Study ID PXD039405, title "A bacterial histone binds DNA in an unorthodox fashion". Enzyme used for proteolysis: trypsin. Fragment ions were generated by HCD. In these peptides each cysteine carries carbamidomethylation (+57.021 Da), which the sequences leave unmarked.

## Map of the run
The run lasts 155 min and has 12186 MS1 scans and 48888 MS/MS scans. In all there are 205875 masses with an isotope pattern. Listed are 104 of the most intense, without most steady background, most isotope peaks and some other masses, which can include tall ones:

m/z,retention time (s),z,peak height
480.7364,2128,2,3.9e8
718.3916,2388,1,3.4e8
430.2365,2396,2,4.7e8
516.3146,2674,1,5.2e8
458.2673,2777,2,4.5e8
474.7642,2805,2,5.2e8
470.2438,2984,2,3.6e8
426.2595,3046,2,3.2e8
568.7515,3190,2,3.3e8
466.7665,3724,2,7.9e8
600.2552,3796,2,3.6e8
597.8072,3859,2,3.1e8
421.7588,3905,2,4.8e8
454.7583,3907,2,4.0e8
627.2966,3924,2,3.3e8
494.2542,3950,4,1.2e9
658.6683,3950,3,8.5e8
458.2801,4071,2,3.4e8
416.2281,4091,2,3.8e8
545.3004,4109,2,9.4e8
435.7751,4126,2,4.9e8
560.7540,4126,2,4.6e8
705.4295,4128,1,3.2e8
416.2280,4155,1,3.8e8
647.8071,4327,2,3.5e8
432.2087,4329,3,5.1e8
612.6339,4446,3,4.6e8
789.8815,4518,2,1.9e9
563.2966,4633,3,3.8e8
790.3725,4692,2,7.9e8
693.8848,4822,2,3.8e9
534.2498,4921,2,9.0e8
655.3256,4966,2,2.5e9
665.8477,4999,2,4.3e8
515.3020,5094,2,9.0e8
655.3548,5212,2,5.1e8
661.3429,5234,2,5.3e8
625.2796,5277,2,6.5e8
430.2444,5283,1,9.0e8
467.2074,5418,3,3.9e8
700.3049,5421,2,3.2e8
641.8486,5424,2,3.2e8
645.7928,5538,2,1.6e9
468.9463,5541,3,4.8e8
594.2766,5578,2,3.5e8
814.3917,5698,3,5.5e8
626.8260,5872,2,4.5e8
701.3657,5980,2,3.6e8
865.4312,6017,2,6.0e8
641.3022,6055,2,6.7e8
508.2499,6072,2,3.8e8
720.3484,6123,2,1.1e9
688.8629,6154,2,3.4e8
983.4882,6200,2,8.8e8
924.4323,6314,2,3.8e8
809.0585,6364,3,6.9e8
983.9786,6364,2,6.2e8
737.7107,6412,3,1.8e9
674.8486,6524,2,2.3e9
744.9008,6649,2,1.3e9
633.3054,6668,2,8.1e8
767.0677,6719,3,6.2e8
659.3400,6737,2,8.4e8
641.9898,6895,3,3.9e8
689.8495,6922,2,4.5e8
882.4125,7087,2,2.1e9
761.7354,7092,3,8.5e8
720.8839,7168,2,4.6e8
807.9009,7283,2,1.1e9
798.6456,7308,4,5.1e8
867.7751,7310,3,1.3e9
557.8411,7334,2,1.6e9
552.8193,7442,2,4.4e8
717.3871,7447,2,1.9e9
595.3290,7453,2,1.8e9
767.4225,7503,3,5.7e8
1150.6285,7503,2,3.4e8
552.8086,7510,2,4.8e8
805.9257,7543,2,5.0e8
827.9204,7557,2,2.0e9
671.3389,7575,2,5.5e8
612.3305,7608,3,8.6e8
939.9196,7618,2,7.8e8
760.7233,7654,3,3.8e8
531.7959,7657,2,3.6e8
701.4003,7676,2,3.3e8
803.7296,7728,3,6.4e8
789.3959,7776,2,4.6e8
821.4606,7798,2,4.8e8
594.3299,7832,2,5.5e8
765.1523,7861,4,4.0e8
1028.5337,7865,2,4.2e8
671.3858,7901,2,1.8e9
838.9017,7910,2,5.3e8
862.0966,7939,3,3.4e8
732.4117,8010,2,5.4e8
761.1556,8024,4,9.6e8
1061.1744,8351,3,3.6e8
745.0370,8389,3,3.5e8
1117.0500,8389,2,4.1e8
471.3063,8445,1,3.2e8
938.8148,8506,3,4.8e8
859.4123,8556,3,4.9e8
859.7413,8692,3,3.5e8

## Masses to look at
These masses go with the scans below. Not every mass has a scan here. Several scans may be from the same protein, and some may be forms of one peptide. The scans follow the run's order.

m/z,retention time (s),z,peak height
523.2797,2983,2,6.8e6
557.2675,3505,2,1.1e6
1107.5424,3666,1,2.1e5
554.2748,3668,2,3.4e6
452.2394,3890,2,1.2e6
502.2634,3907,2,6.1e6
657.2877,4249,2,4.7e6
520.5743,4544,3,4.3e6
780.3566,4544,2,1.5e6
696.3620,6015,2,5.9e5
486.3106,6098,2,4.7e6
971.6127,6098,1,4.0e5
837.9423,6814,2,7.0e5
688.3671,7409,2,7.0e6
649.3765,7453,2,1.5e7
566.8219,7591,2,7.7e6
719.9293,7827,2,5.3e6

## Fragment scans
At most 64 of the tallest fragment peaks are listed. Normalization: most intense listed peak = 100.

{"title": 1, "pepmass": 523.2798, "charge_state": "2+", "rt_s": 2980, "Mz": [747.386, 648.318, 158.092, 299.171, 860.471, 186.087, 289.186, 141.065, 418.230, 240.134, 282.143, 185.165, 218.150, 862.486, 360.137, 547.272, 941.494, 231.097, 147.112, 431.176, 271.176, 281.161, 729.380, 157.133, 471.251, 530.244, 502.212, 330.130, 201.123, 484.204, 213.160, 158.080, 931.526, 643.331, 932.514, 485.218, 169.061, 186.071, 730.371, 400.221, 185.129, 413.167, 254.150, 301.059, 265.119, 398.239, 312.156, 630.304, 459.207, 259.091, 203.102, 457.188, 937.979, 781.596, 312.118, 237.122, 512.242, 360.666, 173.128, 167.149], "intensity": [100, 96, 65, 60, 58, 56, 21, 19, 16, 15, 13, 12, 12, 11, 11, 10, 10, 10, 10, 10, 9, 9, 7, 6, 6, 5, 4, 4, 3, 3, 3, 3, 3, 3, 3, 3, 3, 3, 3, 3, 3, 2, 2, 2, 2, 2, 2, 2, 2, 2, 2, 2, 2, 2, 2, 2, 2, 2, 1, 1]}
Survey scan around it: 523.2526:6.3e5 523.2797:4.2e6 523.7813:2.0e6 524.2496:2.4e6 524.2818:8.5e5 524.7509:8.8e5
Annotated peaks: 147.112 -> y1; 157.133 -> int(AL-CO); 158.092 -> a2; 169.061 -> b2-NH3; 185.129 -> int(AL); 185.165 -> int(LV-CO); 186.087 -> b2; 201.123 -> y2-NH3; 203.102 -> int(TE-CO); 213.160 -> int(LV); 218.150 -> y2; 231.097 -> int(TE); 259.091 -> int(EE); 271.176 -> a3; 281.161 -> b3-H2O; 282.143 -> b3-NH3; 289.186 -> y3; 299.171 -> b3; 312.118 -> int(EEA-H2O); 330.130 -> int(EEA); 360.137 -> int(TEE); 398.239 -> b4; 400.221 -> y4-H2O; 418.230 -> y4; 431.176 -> int(TEEA); 459.207 -> int(VTEE); 530.244 -> y5-NH3; 547.272 -> y5; 630.304 -> y6-H2O; 648.318 -> y6; 729.380 -> y7-H2O; 747.386 -> y7; 860.471 -> y8
Possible peptides:
#1 NALVTEEAAK [almost certain, 99%]

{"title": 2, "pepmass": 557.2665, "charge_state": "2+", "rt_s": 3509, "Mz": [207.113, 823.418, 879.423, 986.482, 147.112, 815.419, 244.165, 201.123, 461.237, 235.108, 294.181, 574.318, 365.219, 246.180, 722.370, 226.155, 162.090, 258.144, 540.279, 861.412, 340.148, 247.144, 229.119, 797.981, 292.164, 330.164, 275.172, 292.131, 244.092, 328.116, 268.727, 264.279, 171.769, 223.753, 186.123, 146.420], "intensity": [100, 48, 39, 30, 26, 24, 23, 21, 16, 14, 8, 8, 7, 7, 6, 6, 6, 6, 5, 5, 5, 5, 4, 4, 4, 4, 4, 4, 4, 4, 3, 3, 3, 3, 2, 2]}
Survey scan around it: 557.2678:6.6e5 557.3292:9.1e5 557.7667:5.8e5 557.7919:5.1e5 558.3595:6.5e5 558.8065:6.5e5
Annotated peaks: 147.112 -> y1; 207.113 -> a2; 235.108 -> b2; 258.144 -> y2-NH3; 275.172 -> y2; 292.131 -> b3; 461.237 -> y4; 574.318 -> y5; 861.412 -> y8-H2O; 879.423 -> y8
Possible peptides:
#1 SFGTM[Oxidation]IGEQK [almost certain, 99%]
Probably co-isolated: KYTVEEAFK, charge 2, m/z 557.79; its peaks: 292.164 -> b2; 294.181 -> y2; 365.219 -> y3; 722.370 -> y6; 823.418 -> y7; 986.482 -> y8

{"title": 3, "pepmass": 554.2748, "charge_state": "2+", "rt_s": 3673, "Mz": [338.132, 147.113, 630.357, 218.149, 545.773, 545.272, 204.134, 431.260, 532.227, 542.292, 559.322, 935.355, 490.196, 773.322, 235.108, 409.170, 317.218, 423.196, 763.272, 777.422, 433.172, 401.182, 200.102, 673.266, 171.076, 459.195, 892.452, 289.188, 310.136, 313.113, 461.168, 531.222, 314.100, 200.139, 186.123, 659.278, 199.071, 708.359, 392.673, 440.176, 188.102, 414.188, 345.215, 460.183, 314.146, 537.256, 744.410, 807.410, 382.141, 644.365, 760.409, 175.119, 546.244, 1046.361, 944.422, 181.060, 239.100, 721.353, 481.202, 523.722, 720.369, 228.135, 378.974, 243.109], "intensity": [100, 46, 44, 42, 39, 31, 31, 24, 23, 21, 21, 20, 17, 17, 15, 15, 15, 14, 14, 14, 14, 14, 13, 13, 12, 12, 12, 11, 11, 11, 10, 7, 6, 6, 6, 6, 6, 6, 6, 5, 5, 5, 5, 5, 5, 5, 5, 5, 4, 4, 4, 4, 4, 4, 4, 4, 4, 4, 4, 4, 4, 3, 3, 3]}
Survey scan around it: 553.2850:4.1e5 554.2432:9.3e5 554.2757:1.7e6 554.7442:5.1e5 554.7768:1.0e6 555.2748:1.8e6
Annotated peaks: 147.113 -> y1; 186.123 -> y2-H2O; 188.102 -> a2; 199.071 -> b2-NH3; 204.134 -> y2; 313.113 -> b3-H2O; 314.100 -> b3-NH3; 314.146 -> int(AQN); 317.218 -> y3; 431.260 -> y4; 460.183 -> b4-H2O; 461.168 -> b4-NH3; 531.222 -> b5-H2O; 542.292 -> y5-NH3; 545.272 -> precursor-H2O^2; 545.773 -> precursor-H2O^2 13C; 559.322 -> y5; 630.357 -> y6; 659.278 -> b6-H2O; 773.322 -> b7-H2O; 777.422 -> y7; 892.452 -> y8
Possible peptides:
#1 QSDFAQNLGK [almost certain, 99%]

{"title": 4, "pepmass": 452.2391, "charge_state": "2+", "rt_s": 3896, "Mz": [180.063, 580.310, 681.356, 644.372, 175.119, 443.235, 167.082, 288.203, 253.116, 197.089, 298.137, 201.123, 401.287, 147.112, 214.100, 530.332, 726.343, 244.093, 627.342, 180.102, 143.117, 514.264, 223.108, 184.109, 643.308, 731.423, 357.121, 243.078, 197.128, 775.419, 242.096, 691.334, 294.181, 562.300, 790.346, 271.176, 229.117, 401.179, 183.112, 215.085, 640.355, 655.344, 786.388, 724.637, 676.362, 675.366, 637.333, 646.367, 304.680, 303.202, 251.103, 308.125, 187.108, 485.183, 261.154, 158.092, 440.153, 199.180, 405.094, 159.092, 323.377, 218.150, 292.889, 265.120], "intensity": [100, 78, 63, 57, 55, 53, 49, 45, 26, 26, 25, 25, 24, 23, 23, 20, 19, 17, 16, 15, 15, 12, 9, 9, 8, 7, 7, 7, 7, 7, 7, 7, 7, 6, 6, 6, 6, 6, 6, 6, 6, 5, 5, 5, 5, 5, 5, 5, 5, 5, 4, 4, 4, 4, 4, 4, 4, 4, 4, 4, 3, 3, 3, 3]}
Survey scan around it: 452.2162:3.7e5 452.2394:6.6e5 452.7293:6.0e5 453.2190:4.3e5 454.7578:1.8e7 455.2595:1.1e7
Annotated peaks: 158.092 -> y1-NH3; 175.119 -> y1; 242.096 -> b2-H2O; 243.078 -> b2-NH3; 271.176 -> y2-NH3; 288.203 -> y2; 357.121 -> b3-NH3; 401.287 -> y3; 443.235 -> precursor-H2O^2; 485.183 -> b4-H2O; 530.332 -> y4; 627.342 -> y5-NH3; 644.372 -> y5; 775.419 -> y6
Possible peptides:
#1 QMNELLR [almost certain, 99%]

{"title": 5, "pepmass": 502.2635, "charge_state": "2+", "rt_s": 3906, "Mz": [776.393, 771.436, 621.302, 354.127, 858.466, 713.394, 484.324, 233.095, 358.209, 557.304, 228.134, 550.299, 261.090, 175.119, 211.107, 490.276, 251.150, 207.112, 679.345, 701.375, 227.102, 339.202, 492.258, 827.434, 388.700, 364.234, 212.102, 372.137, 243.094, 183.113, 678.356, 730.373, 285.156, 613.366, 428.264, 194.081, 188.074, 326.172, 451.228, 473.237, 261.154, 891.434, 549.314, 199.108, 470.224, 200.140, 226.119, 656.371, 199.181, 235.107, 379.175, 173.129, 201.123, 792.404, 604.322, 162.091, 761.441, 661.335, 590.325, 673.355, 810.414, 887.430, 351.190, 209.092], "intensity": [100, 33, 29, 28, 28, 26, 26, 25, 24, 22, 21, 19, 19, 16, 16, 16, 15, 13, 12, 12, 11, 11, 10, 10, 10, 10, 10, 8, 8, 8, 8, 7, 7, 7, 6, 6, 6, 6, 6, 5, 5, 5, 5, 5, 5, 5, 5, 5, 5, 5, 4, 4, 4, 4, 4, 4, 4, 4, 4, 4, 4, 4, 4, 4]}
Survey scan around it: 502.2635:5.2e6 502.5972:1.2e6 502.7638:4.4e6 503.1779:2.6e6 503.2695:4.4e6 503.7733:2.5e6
Annotated peaks: 175.119 -> y1; 200.140 -> a2; 211.107 -> b2-NH3; 228.134 -> b2; 326.172 -> int(PEV); 388.700 -> y6^2; 451.228 -> y3; 473.237 -> int(PEVF); 550.299 -> y4; 661.335 -> y5-H2O; 679.345 -> y5; 776.393 -> y6; 887.430 -> y7-NH3
Possible peptides:
#1 VQPEVFER [almost certain, 98%]

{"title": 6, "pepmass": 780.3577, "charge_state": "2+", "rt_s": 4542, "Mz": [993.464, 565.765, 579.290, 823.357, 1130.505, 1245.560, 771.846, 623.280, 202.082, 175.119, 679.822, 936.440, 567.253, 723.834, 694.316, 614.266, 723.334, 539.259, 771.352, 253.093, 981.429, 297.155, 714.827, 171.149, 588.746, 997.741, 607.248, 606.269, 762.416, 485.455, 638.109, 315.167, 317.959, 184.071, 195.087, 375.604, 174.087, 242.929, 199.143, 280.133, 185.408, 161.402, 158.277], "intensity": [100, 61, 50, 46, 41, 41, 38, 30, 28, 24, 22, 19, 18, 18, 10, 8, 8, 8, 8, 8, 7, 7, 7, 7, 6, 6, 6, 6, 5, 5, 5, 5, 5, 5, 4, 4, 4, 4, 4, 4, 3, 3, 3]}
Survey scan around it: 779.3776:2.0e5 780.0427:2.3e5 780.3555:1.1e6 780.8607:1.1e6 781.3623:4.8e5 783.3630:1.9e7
Annotated peaks: 174.087 -> a2; 175.119 -> y1; 184.071 -> b2-H2O; 195.087 -> int(HG); 202.082 -> b2; 253.093 -> int(DH); 297.155 -> b3-H2O; 315.167 -> b3; 539.259 -> a5; 565.765 -> y9^2; 567.253 -> b5; 579.290 -> y4; 606.269 -> b6-H2O; 607.248 -> b6-NH3; 614.266 -> y10-H2O^2; 623.280 -> y10^2; 679.822 -> y11^2; 694.316 -> y5; 714.827 -> y12-NH3^2; 723.334 -> y12^2; 771.352 -> precursor-H2O^2; 771.846 -> precursor-NH3^2; 823.357 -> y6; 936.440 -> y7; 981.429 -> b9; 993.464 -> y8; 1245.560 -> y10
Possible peptides:
#1 NSIDHGIEDQFER [almost certain, 99%]

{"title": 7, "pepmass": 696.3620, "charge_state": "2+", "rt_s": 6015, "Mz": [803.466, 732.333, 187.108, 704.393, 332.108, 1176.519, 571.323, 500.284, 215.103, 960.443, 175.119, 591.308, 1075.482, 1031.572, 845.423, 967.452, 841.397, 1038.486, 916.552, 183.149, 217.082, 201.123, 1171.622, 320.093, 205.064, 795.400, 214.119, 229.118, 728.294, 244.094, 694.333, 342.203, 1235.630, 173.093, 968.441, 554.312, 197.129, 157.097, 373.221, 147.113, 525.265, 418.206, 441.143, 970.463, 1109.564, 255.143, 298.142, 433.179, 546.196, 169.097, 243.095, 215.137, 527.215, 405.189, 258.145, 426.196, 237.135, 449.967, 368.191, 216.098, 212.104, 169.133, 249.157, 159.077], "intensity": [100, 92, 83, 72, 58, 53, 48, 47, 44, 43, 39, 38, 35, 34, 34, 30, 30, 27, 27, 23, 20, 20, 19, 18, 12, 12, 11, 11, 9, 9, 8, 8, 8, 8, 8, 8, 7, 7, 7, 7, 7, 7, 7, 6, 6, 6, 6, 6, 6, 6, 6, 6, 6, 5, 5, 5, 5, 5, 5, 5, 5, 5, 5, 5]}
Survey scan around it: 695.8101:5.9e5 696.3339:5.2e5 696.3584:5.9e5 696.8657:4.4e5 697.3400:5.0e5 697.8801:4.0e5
Annotated peaks: 157.097 -> b2; 175.119 -> y1; 214.119 -> b3; 320.093 -> int(GM[Oxidation]D); 525.265 -> b6-CH4SO; 591.308 -> y5; 704.393 -> y6; 803.466 -> y7; 916.552 -> y8; 1031.572 -> y9; 1235.630 -> y11
Possible peptides:
#1 GVGM[Oxidation]DIVLSTVER [almost certain, 99%]

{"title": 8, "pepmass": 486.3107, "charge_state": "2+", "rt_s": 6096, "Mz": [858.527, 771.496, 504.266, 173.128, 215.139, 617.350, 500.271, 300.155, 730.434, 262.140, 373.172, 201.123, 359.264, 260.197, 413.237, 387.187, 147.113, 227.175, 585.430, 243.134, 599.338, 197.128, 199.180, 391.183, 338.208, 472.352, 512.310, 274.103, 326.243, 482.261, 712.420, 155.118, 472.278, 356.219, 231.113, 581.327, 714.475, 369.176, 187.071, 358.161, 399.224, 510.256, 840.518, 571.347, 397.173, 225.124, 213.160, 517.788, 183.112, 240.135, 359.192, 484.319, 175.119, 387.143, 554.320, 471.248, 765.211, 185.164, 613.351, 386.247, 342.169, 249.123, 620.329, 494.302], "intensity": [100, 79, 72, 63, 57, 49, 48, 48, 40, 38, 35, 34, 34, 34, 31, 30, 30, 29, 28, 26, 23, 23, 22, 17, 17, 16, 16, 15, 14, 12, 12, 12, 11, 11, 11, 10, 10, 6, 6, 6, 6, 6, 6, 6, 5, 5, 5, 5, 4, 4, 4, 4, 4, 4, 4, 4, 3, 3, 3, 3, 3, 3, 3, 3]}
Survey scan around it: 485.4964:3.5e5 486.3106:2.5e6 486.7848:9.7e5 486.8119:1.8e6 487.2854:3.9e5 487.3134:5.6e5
Annotated peaks: 147.113 -> y1; 173.128 -> a2; 183.112 -> b2-H2O; 185.164 -> int(LV-CO); 187.071 -> int(GE); 199.180 -> int(LL-CO); 201.123 -> b2; 213.160 -> int(LV); 227.175 -> int(LL); 240.135 -> b3-H2O; 260.197 -> y2; 274.103 -> int(SGE); 300.155 -> int(GEL); 326.243 -> int(LLV); 359.192 -> a4; 359.264 -> y3; 369.176 -> b4-H2O; 386.247 -> y7^2; 387.187 -> b4; 413.237 -> int(GELL); 472.278 -> a5; 472.352 -> y4; 482.261 -> b5-H2O; 500.271 -> b5; 585.430 -> y5; 613.351 -> b6; 712.420 -> b7; 714.475 -> y6; 771.496 -> y7; 840.518 -> y8-H2O; 858.527 -> y8
Possible peptides:
#1 LSGELLVLK [highly likely, 85%]
#2 ISGELLVLK [less likely, 10%]
I/L variants: identical fragment masses.
Probably co-isolated: EILLLEDK, charge 2, m/z 486.78; its peaks: 243.134 -> b2; 262.140 -> y2; 356.219 -> b3; 391.183 -> y3; 504.266 -> y4; 617.350 -> y5; 730.434 -> y6

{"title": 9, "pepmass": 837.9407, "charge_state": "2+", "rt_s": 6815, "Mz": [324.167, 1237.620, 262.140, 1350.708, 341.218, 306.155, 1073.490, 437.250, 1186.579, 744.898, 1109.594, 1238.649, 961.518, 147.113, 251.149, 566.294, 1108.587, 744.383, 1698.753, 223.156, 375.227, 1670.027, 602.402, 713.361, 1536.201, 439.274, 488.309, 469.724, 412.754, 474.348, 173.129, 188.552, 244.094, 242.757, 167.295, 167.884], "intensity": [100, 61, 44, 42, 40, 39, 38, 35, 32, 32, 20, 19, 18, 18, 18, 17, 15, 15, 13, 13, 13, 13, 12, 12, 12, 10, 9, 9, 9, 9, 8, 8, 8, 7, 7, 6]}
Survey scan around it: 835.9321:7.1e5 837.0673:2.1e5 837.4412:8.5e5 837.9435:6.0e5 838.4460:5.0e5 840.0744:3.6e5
Annotated peaks: 147.113 -> y1; 223.156 -> int(HL-CO); 251.149 -> int(HL); 262.140 -> y2; 306.155 -> b3-H2O; 324.167 -> b3; 375.227 -> y3; 437.250 -> b4; 488.309 -> y4; 566.294 -> b5; 713.361 -> b6; 744.383 -> y13^2; 961.518 -> y9; 1073.490 -> b10; 1108.587 -> y10; 1109.594 -> y10 13C; 1186.579 -> b11; 1237.620 -> y11; 1350.708 -> y12
Possible peptides:
#1 SVHLEFTGSDLLIDK at M+1 [almost certain, 99%]

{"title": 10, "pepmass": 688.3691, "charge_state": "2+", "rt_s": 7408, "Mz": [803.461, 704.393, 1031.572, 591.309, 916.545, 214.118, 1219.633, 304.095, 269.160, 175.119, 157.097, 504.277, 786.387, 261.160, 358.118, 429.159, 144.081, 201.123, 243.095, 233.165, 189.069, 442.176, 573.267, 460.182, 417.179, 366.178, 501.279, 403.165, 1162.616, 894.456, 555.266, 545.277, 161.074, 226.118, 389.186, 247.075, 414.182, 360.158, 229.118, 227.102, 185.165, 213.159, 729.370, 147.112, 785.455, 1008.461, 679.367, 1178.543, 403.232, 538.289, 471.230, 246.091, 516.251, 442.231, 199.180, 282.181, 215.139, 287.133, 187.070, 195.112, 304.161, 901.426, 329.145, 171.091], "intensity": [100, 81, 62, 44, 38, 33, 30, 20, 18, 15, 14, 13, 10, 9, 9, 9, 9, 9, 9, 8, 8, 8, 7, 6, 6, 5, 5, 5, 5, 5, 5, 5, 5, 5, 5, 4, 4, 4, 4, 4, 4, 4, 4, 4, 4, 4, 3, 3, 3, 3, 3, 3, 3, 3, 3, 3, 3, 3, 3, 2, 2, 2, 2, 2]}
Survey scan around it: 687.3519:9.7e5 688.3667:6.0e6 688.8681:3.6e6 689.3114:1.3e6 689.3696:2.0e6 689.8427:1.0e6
Compared with scan 7, this peptide measures about 15.99 Da lighter. The peaks in common include scan 7's b2, b3, y1, y5, y6, y7, y8 and y9. Moved by the same mass: scan 7's y11 to 1219.633.
Annotated peaks: 157.097 -> b2; 161.074 -> int(GM-CO); 175.119 -> y1; 185.165 -> int(IV-CO); 189.069 -> int(GM); 201.123 -> int(LS); 213.159 -> int(IV); 214.118 -> b3; 229.118 -> int(DI); 247.075 -> int(MD); 287.133 -> y2-NH3; 304.095 -> int(GMD); 304.161 -> y2; 360.158 -> int(MDI); 403.165 -> int(VGMD); 403.232 -> y3; 417.179 -> int(GMDI); 442.176 -> b5-H2O; 460.182 -> b5; 504.277 -> y4; 545.277 -> a6; 573.267 -> b6; 591.309 -> y5; 704.393 -> y6; 785.455 -> y7-H2O; 803.461 -> y7; 916.545 -> y8; 1031.572 -> y9; 1162.616 -> y10; 1219.633 -> y11
Possible peptides:
#1 GVGMDIVLSTVER [almost certain, 99%]

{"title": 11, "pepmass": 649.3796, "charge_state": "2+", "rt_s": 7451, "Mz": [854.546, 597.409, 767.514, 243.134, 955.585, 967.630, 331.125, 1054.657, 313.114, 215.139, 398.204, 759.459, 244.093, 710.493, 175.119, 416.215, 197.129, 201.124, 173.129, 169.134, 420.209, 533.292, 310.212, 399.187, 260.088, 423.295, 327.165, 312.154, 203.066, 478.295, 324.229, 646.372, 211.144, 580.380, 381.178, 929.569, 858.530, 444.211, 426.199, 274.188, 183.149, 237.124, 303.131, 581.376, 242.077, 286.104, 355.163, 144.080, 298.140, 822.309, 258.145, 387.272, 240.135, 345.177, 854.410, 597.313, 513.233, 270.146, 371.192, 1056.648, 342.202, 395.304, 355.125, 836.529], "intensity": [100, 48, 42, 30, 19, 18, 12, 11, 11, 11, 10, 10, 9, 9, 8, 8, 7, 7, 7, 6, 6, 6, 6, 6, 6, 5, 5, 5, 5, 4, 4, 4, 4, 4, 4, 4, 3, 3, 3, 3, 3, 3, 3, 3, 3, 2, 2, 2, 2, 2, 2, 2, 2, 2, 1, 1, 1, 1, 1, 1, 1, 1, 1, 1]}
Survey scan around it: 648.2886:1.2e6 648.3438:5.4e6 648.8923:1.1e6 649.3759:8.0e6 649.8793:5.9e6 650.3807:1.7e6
Annotated peaks: 173.129 -> int(SL-CO); 175.119 -> y1; 183.149 -> int(LP-CO); 201.124 -> int(SL); 203.066 -> int(DS); 211.144 -> int(LP); 240.135 -> int(LSG-H2O); 242.077 -> int(GDS-H2O); 244.093 -> b3; 258.145 -> int(LSG); 260.088 -> int(GDS); 274.188 -> y2; 303.131 -> a4; 313.114 -> b4-H2O; 324.229 -> int(LPL); 331.125 -> b4; 345.177 -> int(SLSG); 387.272 -> y3; 416.215 -> a5; 423.295 -> int(PLLV); 426.199 -> b5-H2O; 444.211 -> b5; 513.233 -> b6-H2O; 580.380 -> y5-NH3; 597.409 -> y5; 710.493 -> y6; 767.514 -> y7; 836.529 -> y8-H2O; 854.546 -> y8; 967.630 -> y9; 1054.657 -> y10
Possible peptides:
#1 AGDSLSGLPLLVR [almost certain, 99%]
Probably co-isolated: IEVPVLIISGEK, charge 2, m/z 648.89; its peaks: 243.134 -> b2; 342.202 -> b3; 420.209 -> y4; 533.292 -> y5; 759.459 -> y7; 858.530 -> y8; 955.585 -> y9

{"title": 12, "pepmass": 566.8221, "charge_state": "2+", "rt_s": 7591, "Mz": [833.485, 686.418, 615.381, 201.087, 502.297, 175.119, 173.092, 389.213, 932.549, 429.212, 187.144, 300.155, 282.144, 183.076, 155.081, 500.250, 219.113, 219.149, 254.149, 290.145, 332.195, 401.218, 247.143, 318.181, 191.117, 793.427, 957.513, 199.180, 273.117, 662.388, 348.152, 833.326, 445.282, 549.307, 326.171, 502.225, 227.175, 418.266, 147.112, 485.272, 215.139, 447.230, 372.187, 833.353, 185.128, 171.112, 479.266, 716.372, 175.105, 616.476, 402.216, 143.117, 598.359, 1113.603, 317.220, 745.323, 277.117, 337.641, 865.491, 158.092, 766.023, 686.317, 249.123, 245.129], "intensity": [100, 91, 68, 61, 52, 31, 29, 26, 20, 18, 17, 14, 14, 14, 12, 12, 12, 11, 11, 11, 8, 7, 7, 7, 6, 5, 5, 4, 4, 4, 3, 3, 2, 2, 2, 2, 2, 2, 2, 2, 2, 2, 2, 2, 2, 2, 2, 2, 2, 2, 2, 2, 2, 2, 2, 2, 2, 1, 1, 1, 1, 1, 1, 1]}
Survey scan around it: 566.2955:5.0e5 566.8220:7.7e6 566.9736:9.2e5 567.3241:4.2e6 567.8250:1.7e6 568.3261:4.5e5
Annotated peaks: 143.117 -> int(AV-CO); 158.092 -> y1-NH3; 171.112 -> int(AV); 173.092 -> a2; 175.119 -> y1; 183.076 -> b2-H2O; 185.128 -> int(AL); 191.117 -> int(FA-CO); 199.180 -> int(LL-CO); 201.087 -> b2; 219.113 -> int(FA); 219.149 -> int(VF-CO); 227.175 -> int(LL); 247.143 -> int(VF); 273.117 -> y2-NH3; 282.144 -> b3-H2O; 290.145 -> y2; 300.155 -> b3; 318.181 -> int(AVF); 332.195 -> int(FAL); 372.187 -> y3-NH3; 389.213 -> y3; 429.212 -> b4-H2O; 445.282 -> int(FALL); 485.272 -> y4-NH3; 500.250 -> b5-H2O; 502.297 -> y4; 598.359 -> y5-NH3; 615.381 -> y5; 686.418 -> y6; 833.485 -> y7; 932.549 -> y8
Possible peptides:
#1 EAVFALLVDR [almost certain, 99%]
Probably co-isolated: FEDQATAAAMLMTGIK, charge 3, m/z 566.61; its peaks: 147.112 -> y1; 277.117 -> b2; 317.220 -> y3; 418.266 -> y4; 549.307 -> y5; 662.388 -> y6; 793.427 -> y7

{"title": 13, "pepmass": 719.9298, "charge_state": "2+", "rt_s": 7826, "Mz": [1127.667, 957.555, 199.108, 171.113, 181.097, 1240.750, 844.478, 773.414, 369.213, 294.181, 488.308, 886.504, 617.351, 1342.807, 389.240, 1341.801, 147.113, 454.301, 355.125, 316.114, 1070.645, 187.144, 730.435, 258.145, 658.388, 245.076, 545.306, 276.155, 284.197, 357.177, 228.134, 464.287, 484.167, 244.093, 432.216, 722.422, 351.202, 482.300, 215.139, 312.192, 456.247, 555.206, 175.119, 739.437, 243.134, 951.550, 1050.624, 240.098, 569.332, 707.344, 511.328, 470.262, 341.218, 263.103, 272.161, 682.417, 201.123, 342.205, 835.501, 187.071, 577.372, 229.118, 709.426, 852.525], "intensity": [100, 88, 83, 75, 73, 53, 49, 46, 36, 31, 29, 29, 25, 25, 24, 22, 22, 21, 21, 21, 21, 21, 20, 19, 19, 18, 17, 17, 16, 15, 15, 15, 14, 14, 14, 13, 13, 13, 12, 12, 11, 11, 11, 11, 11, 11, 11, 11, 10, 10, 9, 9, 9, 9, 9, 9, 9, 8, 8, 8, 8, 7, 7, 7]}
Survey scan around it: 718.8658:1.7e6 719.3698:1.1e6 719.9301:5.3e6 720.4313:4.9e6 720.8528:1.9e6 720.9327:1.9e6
Annotated peaks: 147.113 -> y1; 171.113 -> a2; 181.097 -> b2-H2O; 187.144 -> int(TI-CO); 199.108 -> b2; 201.123 -> int(EV-CO); 215.139 -> int(TI); 228.134 -> int(LN); 229.118 -> int(EV); 243.134 -> int(LE); 258.145 -> y2-H2O; 272.161 -> int(TIG); 276.155 -> y2; 284.197 -> a3; 294.181 -> b3-H2O; 312.192 -> b3; 341.218 -> a4; 342.205 -> int(LEV); 351.202 -> b4-H2O; 357.177 -> int(NLE); 369.213 -> b4; 389.240 -> y3; 454.301 -> a5; 456.247 -> int(NLEV); 464.287 -> b5-H2O; 470.262 -> int(LNLE); 482.300 -> b5; 488.308 -> y4; 577.372 -> b6-H2O; 617.351 -> y5; 709.426 -> b7; 730.435 -> y6; 844.478 -> y7; 951.550 -> b9; 957.555 -> y8; 1050.624 -> b10; 1070.645 -> y9; 1127.667 -> y10; 1240.750 -> y11; 1341.801 -> y12; 1342.807 -> y12 13C
Possible peptides:
#1 PTIGLLNLEVLEK [almost certain, 99%]

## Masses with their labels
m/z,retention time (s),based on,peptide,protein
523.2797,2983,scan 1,NALVTEEAAK,cheA
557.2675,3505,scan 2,SFGTM[Oxidation]IGEQK,cheA
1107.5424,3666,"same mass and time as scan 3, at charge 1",QSDFAQNLGK,cheA
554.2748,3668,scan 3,QSDFAQNLGK,cheA
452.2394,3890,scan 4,QMNELLR,cheA
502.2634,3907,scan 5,VQPEVFER,cheA
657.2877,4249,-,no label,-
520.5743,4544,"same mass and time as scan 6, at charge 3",NSIDHGIEDQFER,cheA
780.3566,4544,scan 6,NSIDHGIEDQFER,cheA
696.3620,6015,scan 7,GVGM[Oxidation]DIVLSTVER,cheA
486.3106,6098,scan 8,LSGELLVLK,cheA
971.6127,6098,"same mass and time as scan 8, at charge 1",LSGELLVLK,cheA
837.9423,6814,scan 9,SVHLEFTGSDLLIDK at M+1,cheA
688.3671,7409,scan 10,GVGMDIVLSTVER,cheA
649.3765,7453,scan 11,AGDSLSGLPLLVR,cheA
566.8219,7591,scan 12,EAVFALLVDR,cheA
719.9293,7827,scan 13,PTIGLLNLEVLEK,cheA

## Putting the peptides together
- Scans 1, 2, 3, 4, 5, 6, 7, 8, 9, 10, 11, 12 and 13: 12 peptides of histidine kinase (cheA, Q6MQA1). These scans cover residues 182-197, 211-218, 220-229, 246-258, 267-281, 297-309, 315-327, 354-363, 392-404, 512-521 and 532-541 of its 578 residues.